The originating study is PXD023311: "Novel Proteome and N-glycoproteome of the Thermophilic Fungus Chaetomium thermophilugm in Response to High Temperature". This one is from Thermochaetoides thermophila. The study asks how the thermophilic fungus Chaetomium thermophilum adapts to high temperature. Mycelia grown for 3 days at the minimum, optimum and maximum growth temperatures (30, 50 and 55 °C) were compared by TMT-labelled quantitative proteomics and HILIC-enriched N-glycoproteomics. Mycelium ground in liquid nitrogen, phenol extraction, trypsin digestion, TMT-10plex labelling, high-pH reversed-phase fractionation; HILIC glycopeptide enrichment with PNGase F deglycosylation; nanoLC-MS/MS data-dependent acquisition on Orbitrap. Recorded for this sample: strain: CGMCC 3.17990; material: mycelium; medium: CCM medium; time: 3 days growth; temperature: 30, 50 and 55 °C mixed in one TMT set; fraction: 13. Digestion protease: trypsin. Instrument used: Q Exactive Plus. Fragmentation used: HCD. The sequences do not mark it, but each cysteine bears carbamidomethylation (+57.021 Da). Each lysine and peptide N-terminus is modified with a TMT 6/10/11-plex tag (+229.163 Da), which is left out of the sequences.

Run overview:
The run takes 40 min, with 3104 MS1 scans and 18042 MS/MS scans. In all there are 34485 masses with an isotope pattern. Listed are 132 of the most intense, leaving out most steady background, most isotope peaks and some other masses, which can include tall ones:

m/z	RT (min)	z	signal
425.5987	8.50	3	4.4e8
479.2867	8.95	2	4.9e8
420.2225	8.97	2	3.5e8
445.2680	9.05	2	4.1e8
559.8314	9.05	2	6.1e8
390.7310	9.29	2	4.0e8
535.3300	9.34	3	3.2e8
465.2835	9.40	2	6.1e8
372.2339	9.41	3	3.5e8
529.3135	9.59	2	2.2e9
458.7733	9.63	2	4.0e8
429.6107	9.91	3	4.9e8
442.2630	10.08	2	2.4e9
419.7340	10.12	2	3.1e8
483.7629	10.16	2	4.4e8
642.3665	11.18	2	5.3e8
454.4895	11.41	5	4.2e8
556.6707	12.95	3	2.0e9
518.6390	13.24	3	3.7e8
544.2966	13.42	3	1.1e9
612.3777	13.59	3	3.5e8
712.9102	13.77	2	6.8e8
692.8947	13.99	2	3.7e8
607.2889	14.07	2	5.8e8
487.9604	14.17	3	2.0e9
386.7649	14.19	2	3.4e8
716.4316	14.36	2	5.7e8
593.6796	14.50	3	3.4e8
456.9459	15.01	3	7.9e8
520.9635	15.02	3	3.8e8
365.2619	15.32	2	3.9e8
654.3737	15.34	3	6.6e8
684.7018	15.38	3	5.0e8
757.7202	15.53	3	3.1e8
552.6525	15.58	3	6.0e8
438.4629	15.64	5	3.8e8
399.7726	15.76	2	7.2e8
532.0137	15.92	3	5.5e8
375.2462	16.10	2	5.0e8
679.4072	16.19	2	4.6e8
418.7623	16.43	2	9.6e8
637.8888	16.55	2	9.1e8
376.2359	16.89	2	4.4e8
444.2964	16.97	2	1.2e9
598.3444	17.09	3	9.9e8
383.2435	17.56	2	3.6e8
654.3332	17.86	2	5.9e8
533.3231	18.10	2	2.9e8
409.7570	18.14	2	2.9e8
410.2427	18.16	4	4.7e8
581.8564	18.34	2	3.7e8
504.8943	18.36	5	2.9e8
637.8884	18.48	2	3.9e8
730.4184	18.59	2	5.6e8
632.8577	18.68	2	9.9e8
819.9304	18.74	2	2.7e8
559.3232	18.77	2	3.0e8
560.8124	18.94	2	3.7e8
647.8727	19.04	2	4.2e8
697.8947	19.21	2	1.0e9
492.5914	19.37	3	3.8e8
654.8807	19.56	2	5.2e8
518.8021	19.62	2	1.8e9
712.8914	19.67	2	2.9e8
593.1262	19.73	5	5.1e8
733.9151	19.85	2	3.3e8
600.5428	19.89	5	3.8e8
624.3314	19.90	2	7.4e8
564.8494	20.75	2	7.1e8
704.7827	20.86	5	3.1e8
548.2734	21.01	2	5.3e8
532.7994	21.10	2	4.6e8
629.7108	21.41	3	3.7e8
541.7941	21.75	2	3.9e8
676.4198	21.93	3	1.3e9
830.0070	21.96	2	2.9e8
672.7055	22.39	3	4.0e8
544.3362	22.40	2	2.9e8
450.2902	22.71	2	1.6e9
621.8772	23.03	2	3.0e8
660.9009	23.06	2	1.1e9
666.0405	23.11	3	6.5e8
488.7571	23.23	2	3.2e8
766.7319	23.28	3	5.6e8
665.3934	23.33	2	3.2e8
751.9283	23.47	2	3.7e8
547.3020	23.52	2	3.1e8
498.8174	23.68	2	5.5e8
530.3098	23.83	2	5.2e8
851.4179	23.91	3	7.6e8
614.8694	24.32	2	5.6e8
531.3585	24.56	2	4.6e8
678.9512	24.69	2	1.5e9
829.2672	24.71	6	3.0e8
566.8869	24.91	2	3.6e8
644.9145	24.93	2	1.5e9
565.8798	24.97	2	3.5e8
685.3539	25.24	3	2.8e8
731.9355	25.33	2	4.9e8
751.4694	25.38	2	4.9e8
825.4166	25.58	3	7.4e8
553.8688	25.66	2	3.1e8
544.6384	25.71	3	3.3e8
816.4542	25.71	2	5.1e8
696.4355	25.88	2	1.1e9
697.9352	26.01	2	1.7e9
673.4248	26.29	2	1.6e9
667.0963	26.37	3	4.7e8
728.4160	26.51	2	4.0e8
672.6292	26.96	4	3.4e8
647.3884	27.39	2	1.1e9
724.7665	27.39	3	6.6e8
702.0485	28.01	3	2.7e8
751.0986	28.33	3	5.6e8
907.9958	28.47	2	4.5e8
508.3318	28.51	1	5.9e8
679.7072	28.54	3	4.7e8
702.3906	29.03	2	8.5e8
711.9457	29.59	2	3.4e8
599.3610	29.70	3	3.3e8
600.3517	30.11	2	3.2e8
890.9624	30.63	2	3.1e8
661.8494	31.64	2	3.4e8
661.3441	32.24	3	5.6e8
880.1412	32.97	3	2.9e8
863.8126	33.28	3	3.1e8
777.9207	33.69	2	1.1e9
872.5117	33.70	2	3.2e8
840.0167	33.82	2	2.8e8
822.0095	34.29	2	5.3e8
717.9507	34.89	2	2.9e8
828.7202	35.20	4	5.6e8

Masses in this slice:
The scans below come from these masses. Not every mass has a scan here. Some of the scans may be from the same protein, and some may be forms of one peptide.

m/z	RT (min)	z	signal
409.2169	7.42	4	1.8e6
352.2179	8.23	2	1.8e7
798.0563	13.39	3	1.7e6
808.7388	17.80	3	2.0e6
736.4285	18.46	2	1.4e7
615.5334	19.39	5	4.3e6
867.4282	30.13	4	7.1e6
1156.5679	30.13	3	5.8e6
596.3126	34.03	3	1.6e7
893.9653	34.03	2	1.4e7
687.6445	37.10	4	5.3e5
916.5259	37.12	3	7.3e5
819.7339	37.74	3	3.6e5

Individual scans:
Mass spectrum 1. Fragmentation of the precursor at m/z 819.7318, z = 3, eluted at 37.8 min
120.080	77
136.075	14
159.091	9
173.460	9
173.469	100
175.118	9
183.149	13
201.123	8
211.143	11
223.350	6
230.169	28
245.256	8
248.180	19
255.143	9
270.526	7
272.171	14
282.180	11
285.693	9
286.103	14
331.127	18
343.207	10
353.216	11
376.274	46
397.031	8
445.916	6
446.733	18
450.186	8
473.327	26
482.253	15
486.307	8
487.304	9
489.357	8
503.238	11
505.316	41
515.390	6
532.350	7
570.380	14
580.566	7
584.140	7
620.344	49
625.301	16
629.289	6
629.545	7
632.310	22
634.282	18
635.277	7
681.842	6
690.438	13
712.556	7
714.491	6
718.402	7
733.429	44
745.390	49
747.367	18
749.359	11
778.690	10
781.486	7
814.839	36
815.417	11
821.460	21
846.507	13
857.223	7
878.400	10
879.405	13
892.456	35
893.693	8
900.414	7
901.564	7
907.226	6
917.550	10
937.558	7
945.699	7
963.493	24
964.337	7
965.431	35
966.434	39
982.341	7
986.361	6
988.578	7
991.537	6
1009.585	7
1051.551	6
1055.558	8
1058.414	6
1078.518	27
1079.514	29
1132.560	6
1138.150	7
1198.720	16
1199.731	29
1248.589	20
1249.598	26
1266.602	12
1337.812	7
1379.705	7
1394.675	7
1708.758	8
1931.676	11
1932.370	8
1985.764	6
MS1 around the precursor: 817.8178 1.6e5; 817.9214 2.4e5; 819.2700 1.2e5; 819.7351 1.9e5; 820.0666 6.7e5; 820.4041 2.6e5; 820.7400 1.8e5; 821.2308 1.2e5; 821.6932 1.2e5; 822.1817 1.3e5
Explained peaks: 175.118 (y1), 272.171 (y2), 343.207 (y3), 503.238 (y4), 634.282 (y5), 747.367 (y6), 878.400 (y7), 965.431 (y8), 1078.518 (y9), 632.310 (b4), 745.390 (b5), 892.456 (b6), 963.493 (b7), 1266.602 (b10), 1379.705 (b11), 255.143 (y2-NH3), 1248.589 (b10-H2O), 120.080 (immonium F), 230.169 (whole tag), 966.434 (y8+i), 1079.514 (y9+i), 1249.598 (b10-H2O+i)
Best match: DEGTIFATDSILSMLMCAPR (90%)
From: Eukaryotic translation initiation factor 3 subunit D (CTHT_0003590, G0RZN4, Chaetomium thermophilum)

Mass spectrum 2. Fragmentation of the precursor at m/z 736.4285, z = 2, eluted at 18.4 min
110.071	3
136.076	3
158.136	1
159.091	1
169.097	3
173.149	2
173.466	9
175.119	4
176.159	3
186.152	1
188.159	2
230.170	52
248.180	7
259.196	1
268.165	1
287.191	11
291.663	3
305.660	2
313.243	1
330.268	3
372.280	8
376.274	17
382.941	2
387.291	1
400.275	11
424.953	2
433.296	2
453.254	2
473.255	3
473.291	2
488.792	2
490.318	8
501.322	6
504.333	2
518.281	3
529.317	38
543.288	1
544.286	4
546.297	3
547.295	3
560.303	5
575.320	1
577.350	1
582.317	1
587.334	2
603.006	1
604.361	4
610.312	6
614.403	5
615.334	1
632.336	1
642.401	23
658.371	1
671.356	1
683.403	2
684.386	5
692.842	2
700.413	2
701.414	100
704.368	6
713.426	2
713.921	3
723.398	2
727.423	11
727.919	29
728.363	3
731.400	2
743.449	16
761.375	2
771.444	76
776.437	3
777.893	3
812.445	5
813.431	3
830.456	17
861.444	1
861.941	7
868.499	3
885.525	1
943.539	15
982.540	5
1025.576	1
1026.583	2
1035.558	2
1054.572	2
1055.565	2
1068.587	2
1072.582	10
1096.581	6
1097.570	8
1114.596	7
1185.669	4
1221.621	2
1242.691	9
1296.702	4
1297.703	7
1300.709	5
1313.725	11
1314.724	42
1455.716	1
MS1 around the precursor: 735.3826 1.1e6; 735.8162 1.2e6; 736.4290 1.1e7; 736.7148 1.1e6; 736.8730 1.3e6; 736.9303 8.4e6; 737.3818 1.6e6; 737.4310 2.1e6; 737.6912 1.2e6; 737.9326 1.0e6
Explained peaks: 376.274 (y1), 490.318 (y2), 604.361 (y3), 701.414 (y4), 830.456 (y5), 943.539 (y6), 1072.582 (y7), 1185.669 (y8), 287.191 (b1), 400.275 (b2), 529.317 (b3), 642.401 (b4), 771.444 (b5), 868.499 (b6), 982.540 (b7), 1096.581 (b8), 473.291 (y2-NH3), 587.334 (y3-NH3), 683.403 (y4-H2O), 684.386 (y4-NH3), 812.445 (y5-H2O), 813.431 (y5-NH3), 1054.572 (y7-H2O), 1055.565 (y7-NH3), 259.196 (a1), 372.280 (a2), 501.322 (a3), 614.403 (a4), 743.449 (a5), 1068.587 (a8), 727.423 (parent-H2O^2), 727.919 (parent-NH3^2), 230.170 (whole tag)
Best match: GLELEPNNK (99%)
From: Cns1/TTC4 wheel domain-containing protein (CTHT_0038690, G0S8N2, Chaetomium thermophilum)

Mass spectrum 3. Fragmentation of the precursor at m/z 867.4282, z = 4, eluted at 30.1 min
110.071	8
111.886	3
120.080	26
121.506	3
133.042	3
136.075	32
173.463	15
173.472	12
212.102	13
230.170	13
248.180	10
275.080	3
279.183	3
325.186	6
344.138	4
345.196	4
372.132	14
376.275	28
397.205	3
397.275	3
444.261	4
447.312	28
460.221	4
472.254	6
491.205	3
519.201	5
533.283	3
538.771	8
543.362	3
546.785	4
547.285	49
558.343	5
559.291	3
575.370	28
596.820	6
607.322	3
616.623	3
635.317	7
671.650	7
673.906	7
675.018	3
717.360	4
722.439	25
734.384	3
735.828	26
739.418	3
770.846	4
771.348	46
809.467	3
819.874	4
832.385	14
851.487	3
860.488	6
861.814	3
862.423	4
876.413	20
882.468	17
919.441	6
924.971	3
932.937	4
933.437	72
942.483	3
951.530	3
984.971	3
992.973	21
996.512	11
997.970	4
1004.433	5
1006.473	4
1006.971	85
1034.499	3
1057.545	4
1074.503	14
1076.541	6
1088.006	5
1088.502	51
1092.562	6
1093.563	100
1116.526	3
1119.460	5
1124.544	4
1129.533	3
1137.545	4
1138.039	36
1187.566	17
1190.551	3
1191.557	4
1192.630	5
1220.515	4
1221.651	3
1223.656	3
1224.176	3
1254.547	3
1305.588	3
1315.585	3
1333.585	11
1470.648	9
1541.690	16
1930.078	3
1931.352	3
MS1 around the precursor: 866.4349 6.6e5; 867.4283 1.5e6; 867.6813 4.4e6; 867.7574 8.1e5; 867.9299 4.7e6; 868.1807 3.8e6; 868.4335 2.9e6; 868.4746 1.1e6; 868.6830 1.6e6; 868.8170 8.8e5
Explained peaks: 376.275 (y1), 447.312 (y2), 575.370 (y3), 722.439 (y4), 882.468 (y5), 996.512 (y6), 1093.563 (y7), 547.285 (y7^2), 1192.630 (y8), 596.820 (y8^2), 345.196 (b1), 460.221 (b2), 559.291 (b3), 717.360 (b5), 832.385 (b6), 1004.433 (b8), 1119.460 (b9), 1220.515 (b10), 1333.585 (b11), 1470.648 (b12), 735.828 (b12^2), 1541.690 (b13), 771.348 (b13^2), 819.874 (b14^2), 876.413 (b15^2), 933.437 (b16^2), 1006.971 (b17^2), 1088.502 (b18^2), 1138.039 (b19^2), 1187.566 (b20^2), 558.343 (y3-NH3), 1076.541 (y7-NH3), 538.771 (y7-NH3^2), 1315.585 (b11-H2O), 997.970 (b17-H2O^2), 1129.533 (b19-NH3^2), 1305.588 (a11), 212.102 (internal PN), 275.080 (internal NC), 325.186 (internal PIN), 372.132 (internal PNC), 472.254 (internal PINF), 519.201 (internal PNCF), 635.317 (internal PINFY), 734.384 (internal PINFYV), 110.071 (immonium H), 120.080 (immonium F), 133.042 (immonium C(cam)), 136.075 (immonium Y), 230.170 (whole tag)
Best match: DDVGTDGDDTIHAPINFYVVPNCFQAK (99%)
From: Ser/thr protein phosphatase family-like protein (CTHT_0008110, G0RZY9, Chaetomium thermophilum)

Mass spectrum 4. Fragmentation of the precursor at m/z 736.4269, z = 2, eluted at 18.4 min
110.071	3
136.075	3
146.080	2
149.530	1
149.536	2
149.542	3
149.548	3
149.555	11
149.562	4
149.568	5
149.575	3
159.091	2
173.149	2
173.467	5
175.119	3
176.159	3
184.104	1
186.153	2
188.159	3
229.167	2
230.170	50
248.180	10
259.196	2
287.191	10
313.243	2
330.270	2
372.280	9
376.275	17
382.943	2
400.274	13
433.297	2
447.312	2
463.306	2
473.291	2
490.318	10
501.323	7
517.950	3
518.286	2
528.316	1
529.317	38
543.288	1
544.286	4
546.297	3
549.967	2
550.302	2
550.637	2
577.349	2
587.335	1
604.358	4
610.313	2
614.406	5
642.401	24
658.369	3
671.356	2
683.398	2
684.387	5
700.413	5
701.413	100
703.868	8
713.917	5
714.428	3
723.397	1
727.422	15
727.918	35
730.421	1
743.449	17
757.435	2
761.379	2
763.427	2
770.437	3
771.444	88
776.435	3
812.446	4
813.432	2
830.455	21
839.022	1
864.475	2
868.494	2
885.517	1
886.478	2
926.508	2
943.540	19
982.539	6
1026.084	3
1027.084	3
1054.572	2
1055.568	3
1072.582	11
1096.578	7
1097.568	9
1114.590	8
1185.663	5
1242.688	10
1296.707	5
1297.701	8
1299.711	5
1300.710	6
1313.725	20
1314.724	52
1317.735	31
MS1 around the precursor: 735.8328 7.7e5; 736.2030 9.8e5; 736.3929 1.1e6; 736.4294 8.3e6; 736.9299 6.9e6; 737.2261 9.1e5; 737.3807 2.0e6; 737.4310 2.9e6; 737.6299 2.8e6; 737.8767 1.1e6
Same precursor as scan 2 and at about the same time. The peaks in common include scan 2's y1, y2, y3, y4, y5, y6, y7 and y8.
Explained peaks: 376.275 (y1), 490.318 (y2), 604.358 (y3), 701.413 (y4), 830.455 (y5), 943.540 (y6), 1072.582 (y7), 1185.663 (y8), 287.191 (b1), 400.274 (b2), 529.317 (b3), 642.401 (b4), 771.444 (b5), 868.494 (b6), 982.539 (b7), 1096.578 (b8), 473.291 (y2-NH3), 587.335 (y3-NH3), 683.398 (y4-H2O), 684.387 (y4-NH3), 812.446 (y5-H2O), 813.432 (y5-NH3), 926.508 (y6-NH3), 1054.572 (y7-H2O), 259.196 (a1), 372.280 (a2), 501.323 (a3), 614.406 (a4), 743.449 (a5), 727.422 (parent-H2O^2), 727.918 (parent-NH3^2), 230.170 (whole tag), 1055.568 (y7-H2O+i)
Best match: GLELEPNNK (99%)
From: Cns1/TTC4 wheel domain-containing protein (CTHT_0038690, G0S8N2, Chaetomium thermophilum)

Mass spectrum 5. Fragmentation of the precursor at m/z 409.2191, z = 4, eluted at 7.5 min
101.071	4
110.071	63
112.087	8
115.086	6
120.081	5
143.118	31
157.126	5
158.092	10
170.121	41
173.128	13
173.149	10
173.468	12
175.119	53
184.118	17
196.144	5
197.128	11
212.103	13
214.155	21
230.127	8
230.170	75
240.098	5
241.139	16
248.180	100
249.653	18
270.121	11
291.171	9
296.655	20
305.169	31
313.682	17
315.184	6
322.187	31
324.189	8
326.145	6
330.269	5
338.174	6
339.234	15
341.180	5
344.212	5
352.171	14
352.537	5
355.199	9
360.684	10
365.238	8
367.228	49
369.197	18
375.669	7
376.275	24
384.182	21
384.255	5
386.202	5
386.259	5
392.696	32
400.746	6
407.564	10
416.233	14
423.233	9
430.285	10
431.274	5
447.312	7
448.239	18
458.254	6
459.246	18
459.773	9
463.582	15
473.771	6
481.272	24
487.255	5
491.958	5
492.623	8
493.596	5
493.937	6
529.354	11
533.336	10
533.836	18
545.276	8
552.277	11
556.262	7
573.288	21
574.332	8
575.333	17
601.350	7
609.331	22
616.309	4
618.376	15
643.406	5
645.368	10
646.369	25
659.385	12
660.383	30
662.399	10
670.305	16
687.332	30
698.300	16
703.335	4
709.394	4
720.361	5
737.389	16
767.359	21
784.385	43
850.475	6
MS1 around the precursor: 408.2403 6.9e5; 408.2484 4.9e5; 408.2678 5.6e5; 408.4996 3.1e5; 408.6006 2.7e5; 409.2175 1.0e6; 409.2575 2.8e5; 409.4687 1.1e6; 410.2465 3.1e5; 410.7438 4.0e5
Explained peaks: 175.119 (y1), 322.187 (y2), 459.246 (y3), 230.127 (y3^2), 573.288 (y4), 687.332 (y5), 784.385 (y6), 392.696 (y6^2), 367.228 (b1), 184.118 (b1^2), 481.272 (b2), 241.139 (b2^2), 609.331 (b3), 305.169 (b3^2), 737.389 (b4), 369.197 (b4^2), 850.475 (b5), 487.255 (b10^3), 158.092 (y1-NH3), 556.262 (y4-NH3), 670.305 (y5-NH3), 767.359 (y6-NH3), 384.182 (y6-NH3^2), 296.655 (b3-NH3^2), 720.361 (b4-NH3), 360.684 (b4-NH3^2), 339.234 (a1), 709.394 (a4), 212.103 (internal PN), 326.145 (internal PNN), 101.071 (immonium Q), 110.071 (immonium H), 112.087 (immonium R-NH3), 120.081 (immonium F), 230.170 (whole tag)
Best match: HNQQIPNNHFR (99%)
From: 60S ribosomal protein L13 (CTHT_0045000, G0S992, Chaetomium thermophilum)

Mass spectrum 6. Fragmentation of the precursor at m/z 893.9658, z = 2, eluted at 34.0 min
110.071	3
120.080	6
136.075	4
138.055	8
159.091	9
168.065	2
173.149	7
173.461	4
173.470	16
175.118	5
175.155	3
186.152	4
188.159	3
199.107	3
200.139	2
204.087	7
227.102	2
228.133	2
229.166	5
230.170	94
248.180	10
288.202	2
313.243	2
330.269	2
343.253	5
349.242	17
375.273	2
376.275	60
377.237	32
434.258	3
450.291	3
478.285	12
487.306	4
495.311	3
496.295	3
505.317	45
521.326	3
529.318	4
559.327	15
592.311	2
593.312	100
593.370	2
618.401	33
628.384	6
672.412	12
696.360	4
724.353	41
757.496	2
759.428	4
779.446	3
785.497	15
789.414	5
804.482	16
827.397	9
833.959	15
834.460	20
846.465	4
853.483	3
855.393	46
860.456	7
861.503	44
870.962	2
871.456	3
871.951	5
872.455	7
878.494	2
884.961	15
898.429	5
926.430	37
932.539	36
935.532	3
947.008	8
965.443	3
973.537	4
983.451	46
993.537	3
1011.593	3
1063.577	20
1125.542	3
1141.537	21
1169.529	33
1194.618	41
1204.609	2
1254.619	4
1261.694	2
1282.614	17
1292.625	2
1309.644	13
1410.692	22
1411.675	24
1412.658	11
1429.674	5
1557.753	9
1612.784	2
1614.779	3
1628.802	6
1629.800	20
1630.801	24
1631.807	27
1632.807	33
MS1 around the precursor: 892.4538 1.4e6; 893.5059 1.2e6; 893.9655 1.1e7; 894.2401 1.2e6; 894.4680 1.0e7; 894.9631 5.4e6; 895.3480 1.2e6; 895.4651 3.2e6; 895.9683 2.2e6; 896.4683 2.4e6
Explained peaks: 376.275 (y1), 505.317 (y2), 618.401 (y3), 804.482 (y4), 861.503 (y5), 932.539 (y6), 1063.577 (y7), 1194.618 (y8), 1309.644 (y9), 1410.692 (y10), 377.237 (b1), 478.285 (b2), 593.312 (b3), 724.353 (b4), 855.393 (b5), 926.430 (b6), 983.451 (b7), 1169.529 (b8), 1282.614 (b9), 487.306 (y2-H2O), 1292.625 (y9-NH3), 965.443 (b7-H2O), 349.242 (a1), 450.291 (a2), 696.360 (a4), 827.397 (a5), 898.429 (a6), 1141.537 (a8), 1254.619 (a9), 884.961 (parent-H2O^2), 120.080 (immonium F), 159.091 (immonium W), 230.170 (whole tag)
Best match: FTDMMAGWIEK (99%)
From: Ser/thr protein phosphatase family-like protein (CTHT_0008110, G0RZY9, Chaetomium thermophilum)

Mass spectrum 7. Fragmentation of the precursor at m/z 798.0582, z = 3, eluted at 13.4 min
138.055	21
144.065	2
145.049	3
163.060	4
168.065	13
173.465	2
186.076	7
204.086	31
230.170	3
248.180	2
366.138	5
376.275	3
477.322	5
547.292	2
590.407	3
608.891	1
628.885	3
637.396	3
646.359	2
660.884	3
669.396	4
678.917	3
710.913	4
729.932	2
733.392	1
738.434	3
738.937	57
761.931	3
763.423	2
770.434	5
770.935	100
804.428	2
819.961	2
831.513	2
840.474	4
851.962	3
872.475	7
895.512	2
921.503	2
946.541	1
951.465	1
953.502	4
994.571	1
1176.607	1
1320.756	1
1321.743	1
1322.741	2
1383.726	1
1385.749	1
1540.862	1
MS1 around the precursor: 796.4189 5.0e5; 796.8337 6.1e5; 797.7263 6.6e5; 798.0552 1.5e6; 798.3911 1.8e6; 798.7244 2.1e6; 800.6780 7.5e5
Explained peaks: 376.275 (y1), 477.322 (y2), 590.407 (y3), 895.512 (y6), 994.571 (y7), 831.513 (y6-CH4SO), 138.055 (HexNAc fragment oxonium), 144.065 (HexNAc fragment oxonium), 168.065 (HexNAc-2H2O oxonium), 186.076 (HexNAc-H2O oxonium), 204.086 (HexNAc oxonium), 366.138 (HexHexNAc oxonium), 669.396 (Y0^2), 770.935 (Y1^2), 872.475 (Y2^2), 953.502 (Y3^2), 1540.862 (Y1), 230.170 (whole tag)
Best match: N[Glycan:HexNAc2Hex4]VSAM[Oxidation]ITK (90%)
From: Ser/thr protein phosphatase family-like protein (CTHT_0008110, G0RZY9, Chaetomium thermophilum)

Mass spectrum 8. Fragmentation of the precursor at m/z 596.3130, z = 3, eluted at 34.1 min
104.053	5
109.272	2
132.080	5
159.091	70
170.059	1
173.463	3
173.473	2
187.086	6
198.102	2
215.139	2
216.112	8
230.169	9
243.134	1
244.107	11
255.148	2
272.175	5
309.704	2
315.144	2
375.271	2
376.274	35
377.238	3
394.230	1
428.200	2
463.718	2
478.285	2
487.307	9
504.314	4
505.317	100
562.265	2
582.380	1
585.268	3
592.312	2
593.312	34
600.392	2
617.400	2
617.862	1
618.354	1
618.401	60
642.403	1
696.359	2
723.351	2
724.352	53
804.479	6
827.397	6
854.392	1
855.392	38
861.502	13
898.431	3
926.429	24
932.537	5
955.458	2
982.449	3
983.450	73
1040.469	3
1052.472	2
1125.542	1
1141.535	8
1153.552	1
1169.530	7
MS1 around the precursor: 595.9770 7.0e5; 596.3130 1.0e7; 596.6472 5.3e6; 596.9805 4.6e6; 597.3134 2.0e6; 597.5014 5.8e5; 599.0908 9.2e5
The same neutral mass as scan 6, in a different charge state and at about the same time. Recurring here: that scan's b7, b8, y1, y2, y3, y4, y5 and y6.
Explained peaks: 376.274 (y1), 505.317 (y2), 618.401 (y3), 309.704 (y3^2), 804.479 (y4), 861.502 (y5), 932.537 (y6), 377.238 (b1), 478.285 (b2), 593.312 (b3), 724.352 (b4), 855.392 (b5), 926.429 (b6), 983.450 (b7), 1169.530 (b8), 487.307 (y2-H2O), 600.392 (y3-H2O), 394.230 (y4-NH3^2), 696.359 (a4), 827.397 (a5), 898.431 (a6), 955.458 (a7), 1141.535 (a8), 215.139 (internal IE-CO), 216.112 (internal GW-CO), 243.134 (internal IE), 244.107 (internal GW), 315.144 (internal AGW), 104.053 (immonium M), 159.091 (immonium W), 230.169 (whole tag)
Best match: FTDMMAGWIEK (99%)
From: Ser/thr protein phosphatase family-like protein (CTHT_0008110, G0RZY9, Chaetomium thermophilum)

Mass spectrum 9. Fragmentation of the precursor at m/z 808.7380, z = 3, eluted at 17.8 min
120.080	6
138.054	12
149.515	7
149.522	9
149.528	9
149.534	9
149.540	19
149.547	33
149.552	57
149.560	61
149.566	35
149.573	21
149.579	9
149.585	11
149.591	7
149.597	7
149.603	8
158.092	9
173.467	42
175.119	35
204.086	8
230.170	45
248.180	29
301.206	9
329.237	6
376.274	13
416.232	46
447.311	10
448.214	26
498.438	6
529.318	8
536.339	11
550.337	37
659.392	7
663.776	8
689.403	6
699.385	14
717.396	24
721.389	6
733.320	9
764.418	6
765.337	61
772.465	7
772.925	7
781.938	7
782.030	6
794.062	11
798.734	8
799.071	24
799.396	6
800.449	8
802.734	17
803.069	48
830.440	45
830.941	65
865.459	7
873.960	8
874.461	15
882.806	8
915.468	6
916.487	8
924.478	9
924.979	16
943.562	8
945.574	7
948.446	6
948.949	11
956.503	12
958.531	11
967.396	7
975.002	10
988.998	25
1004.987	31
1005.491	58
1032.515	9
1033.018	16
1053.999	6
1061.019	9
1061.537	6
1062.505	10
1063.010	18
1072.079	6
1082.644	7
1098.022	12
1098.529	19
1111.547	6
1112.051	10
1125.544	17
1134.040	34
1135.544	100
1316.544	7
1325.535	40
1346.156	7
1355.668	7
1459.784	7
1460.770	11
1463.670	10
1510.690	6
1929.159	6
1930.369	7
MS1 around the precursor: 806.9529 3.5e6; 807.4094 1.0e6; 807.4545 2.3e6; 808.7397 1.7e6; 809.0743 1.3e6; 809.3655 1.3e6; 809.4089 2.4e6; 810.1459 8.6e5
Explained peaks: 175.119 (y1), 448.214 (y4), 765.337 (y7), 967.396 (y9), 1325.535 (y13), 948.446 (y18^2), 1004.987 (y19^2), 1062.505 (y20^2), 301.206 (b1), 416.232 (b2), 529.318 (b3), 717.396 (b5), 943.562 (b7), 550.337 (b8^2), 772.925 (b13^2), 830.440 (b14^2), 873.960 (b15^2), 924.478 (b16^2), 988.998 (b17^2), 1032.515 (b18^2), 1061.019 (b19^2), 1125.544 (b20^2), 158.092 (y1-NH3), 1053.999 (y20-NH3^2), 699.385 (b5-H2O), 1082.644 (b8-NH3), 764.418 (b13-NH3^2), 915.468 (b16-H2O^2), 689.403 (a5), 802.734 (parent-H2O^3), 803.069 (parent-NH3^3), 230.170 (whole tag), 830.941 (b14^2+i), 874.461 (b15^2+i), 924.979 (b16^2+i), 948.949 (y18^2+i), 1005.491 (y19^2+i), 1033.018 (b18^2+i), 1063.010 (y20^2+i)
Best match: ADISTIIRPSSSSDSTESGER (99%)
From: Thymocyte nuclear protein 1 (CTHT_0020080, G0S386, Chaetomium thermophilum)

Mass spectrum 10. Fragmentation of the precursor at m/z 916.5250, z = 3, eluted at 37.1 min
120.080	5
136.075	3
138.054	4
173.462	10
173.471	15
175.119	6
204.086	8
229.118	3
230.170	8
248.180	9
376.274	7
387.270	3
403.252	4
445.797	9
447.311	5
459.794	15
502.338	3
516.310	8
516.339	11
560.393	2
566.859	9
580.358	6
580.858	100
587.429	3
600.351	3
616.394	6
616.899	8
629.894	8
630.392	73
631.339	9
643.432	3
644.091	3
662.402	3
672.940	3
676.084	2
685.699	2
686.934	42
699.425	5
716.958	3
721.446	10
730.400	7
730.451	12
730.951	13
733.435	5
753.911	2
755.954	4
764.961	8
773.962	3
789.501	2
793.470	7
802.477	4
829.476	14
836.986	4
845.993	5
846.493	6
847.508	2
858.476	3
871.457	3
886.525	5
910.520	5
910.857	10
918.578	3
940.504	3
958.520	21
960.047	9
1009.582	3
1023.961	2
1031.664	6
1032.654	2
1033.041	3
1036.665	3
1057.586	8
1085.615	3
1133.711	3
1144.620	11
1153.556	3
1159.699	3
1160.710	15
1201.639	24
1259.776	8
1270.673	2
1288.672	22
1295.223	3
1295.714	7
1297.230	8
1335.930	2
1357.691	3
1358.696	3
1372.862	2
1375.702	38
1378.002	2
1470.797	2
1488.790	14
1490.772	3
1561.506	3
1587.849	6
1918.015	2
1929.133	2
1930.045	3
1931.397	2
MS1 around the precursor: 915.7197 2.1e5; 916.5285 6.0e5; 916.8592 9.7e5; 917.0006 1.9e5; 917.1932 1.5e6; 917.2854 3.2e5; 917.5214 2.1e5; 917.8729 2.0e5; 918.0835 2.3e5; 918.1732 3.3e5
Explained peaks: 175.119 (y1), 387.270 (y3), 516.310 (y4), 631.339 (y5), 829.476 (y7), 958.520 (y8), 1057.586 (y9), 1144.620 (y10), 1201.639 (y11), 1288.672 (y12), 1375.702 (y13), 1488.790 (y14), 1587.849 (y15), 587.429 (b1), 403.252 (b3^2), 918.578 (b4), 459.794 (b4^2), 1031.664 (b5), 516.339 (b5^2), 1160.710 (b6), 580.858 (b6^2), 1259.776 (b7), 630.392 (b7^2), 1372.862 (b8), 686.934 (b8^2), 730.451 (b9^2), 773.962 (b10^2), 802.477 (b11^2), 845.993 (b12^2), 960.047 (b14^2), 1009.582 (b15^2), 940.504 (y8-H2O), 1357.691 (y13-H2O), 721.446 (b9-H2O^2), 764.961 (b10-H2O^2), 793.470 (b11-H2O^2), 836.986 (b12-H2O^2), 886.525 (b13-H2O^2), 910.520 (parent-H2O^3), 229.118 (internal EV), 230.170 (whole tag), 730.951 (b9^2+i), 846.493 (b12^2+i), 910.857 (parent-H2O^3+i), 1358.696 (y13-H2O+i)
Best match: KMSLLEVLSSGSVEVVDELVR (99%)
From: Cns1/TTC4 wheel domain-containing protein (CTHT_0038690, G0S8N2, Chaetomium thermophilum)

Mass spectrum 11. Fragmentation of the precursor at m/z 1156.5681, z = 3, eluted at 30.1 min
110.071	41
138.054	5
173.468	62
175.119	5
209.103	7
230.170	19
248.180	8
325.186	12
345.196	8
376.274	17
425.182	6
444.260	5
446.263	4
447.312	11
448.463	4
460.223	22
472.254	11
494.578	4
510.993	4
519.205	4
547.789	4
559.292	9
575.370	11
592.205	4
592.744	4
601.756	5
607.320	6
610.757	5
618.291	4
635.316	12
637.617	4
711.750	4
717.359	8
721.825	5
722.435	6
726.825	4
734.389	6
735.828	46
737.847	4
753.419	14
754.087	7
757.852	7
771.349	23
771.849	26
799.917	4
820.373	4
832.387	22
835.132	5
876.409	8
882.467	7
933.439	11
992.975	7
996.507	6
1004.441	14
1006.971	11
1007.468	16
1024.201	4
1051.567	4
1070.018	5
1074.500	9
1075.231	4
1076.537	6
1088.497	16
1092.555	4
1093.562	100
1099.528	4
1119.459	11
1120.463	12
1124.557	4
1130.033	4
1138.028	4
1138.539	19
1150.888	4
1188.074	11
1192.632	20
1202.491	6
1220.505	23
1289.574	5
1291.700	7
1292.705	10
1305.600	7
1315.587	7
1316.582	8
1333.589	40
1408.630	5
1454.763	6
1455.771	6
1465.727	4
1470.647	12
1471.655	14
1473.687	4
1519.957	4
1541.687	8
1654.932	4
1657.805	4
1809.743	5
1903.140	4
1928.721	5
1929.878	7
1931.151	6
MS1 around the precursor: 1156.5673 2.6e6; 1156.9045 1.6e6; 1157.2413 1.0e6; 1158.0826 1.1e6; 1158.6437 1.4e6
Explained peaks: 376.274 (y1), 447.312 (y2), 575.370 (y3), 722.435 (y4), 882.467 (y5), 996.507 (y6), 1093.562 (y7), 1192.632 (y8), 1291.700 (y9), 1454.763 (y10), 345.196 (b1), 460.223 (b2), 559.292 (b3), 717.359 (b5), 832.387 (b6), 1004.441 (b8), 1119.459 (b9), 1220.505 (b10), 1333.589 (b11), 1470.647 (b12), 735.828 (b12^2), 1541.687 (b13), 771.349 (b13^2), 876.409 (b15^2), 933.439 (b16^2), 1006.971 (b17^2), 1088.497 (b18^2), 1138.028 (b19^2), 1076.537 (y7-NH3), 1202.491 (b10-H2O), 1315.587 (b11-H2O), 726.825 (b12-H2O^2), 1305.600 (a11), 209.103 (internal HA), 325.186 (internal PIN), 425.182 (internal NFY), 472.254 (internal PINF), 635.316 (internal PINFY), 734.389 (internal PINFYV), 110.071 (immonium H), 230.170 (whole tag), 771.849 (b13^2+i), 1007.468 (b17^2+i), 1120.463 (b9+i), 1138.539 (b19^2+i), 1292.705 (y9+i), 1316.582 (b11-H2O+i), 1455.771 (y10+i), 1471.655 (b12+i)
Best match: DDVGTDGDDTIHAPINFYVVPNCFQAK at M+1 (99%)
From: Ser/thr protein phosphatase family-like protein (CTHT_0008110, G0RZY9, Chaetomium thermophilum)

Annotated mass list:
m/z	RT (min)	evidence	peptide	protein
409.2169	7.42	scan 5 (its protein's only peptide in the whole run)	HNQQIPNNHFR	60S ribosomal protein L13 (G0S992) (rests on one peptide)
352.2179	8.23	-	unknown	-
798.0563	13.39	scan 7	N[Glycan:HexNAc2Hex4]VSAM[Oxidation]ITK	Ser/thr protein phosphatase family-like protein (G0RZY9)
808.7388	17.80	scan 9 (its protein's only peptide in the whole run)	ADISTIIRPSSSSDSTESGER	Thymocyte nuclear protein 1 (G0S386) (rests on one peptide)
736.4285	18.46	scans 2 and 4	GLELEPNNK	Cns1/TTC4 wheel domain-containing protein (G0S8N2)
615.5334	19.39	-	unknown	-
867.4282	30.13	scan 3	DDVGTDGDDTIHAPINFYVVPNCFQAK	Ser/thr protein phosphatase family-like protein (G0RZY9)
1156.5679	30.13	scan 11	DDVGTDGDDTIHAPINFYVVPNCFQAK at M+1	Ser/thr protein phosphatase family-like protein (G0RZY9)
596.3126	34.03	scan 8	FTDMMAGWIEK	Ser/thr protein phosphatase family-like protein (G0RZY9)
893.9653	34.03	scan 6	FTDMMAGWIEK	Ser/thr protein phosphatase family-like protein (G0RZY9)
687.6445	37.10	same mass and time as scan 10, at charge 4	KMSLLEVLSSGSVEVVDELVR	Cns1/TTC4 wheel domain-containing protein (G0S8N2)
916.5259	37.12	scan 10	KMSLLEVLSSGSVEVVDELVR	Cns1/TTC4 wheel domain-containing protein (G0S8N2)
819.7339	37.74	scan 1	DEGTIFATDSILSMLMCAPR	Eukaryotic translation initiation factor 3 subunit D (G0RZN4)

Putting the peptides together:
- Scans 2, 4 and 10: 2 peptides of Cns1/TTC4 wheel domain-containing protein (CTHT_0038690, G0S8N2, Chaetomium thermophilum). These scans cover residues 232-240 and 381-401 of its 427 residues.
- Scans 3, 6, 7, 8 and 11: 3 peptides of Ser/thr protein phosphatase family-like protein (CTHT_0008110, G0RZY9, Chaetomium thermophilum). These scans cover residues 350-357, 523-549 and 597-607 of its 622 residues.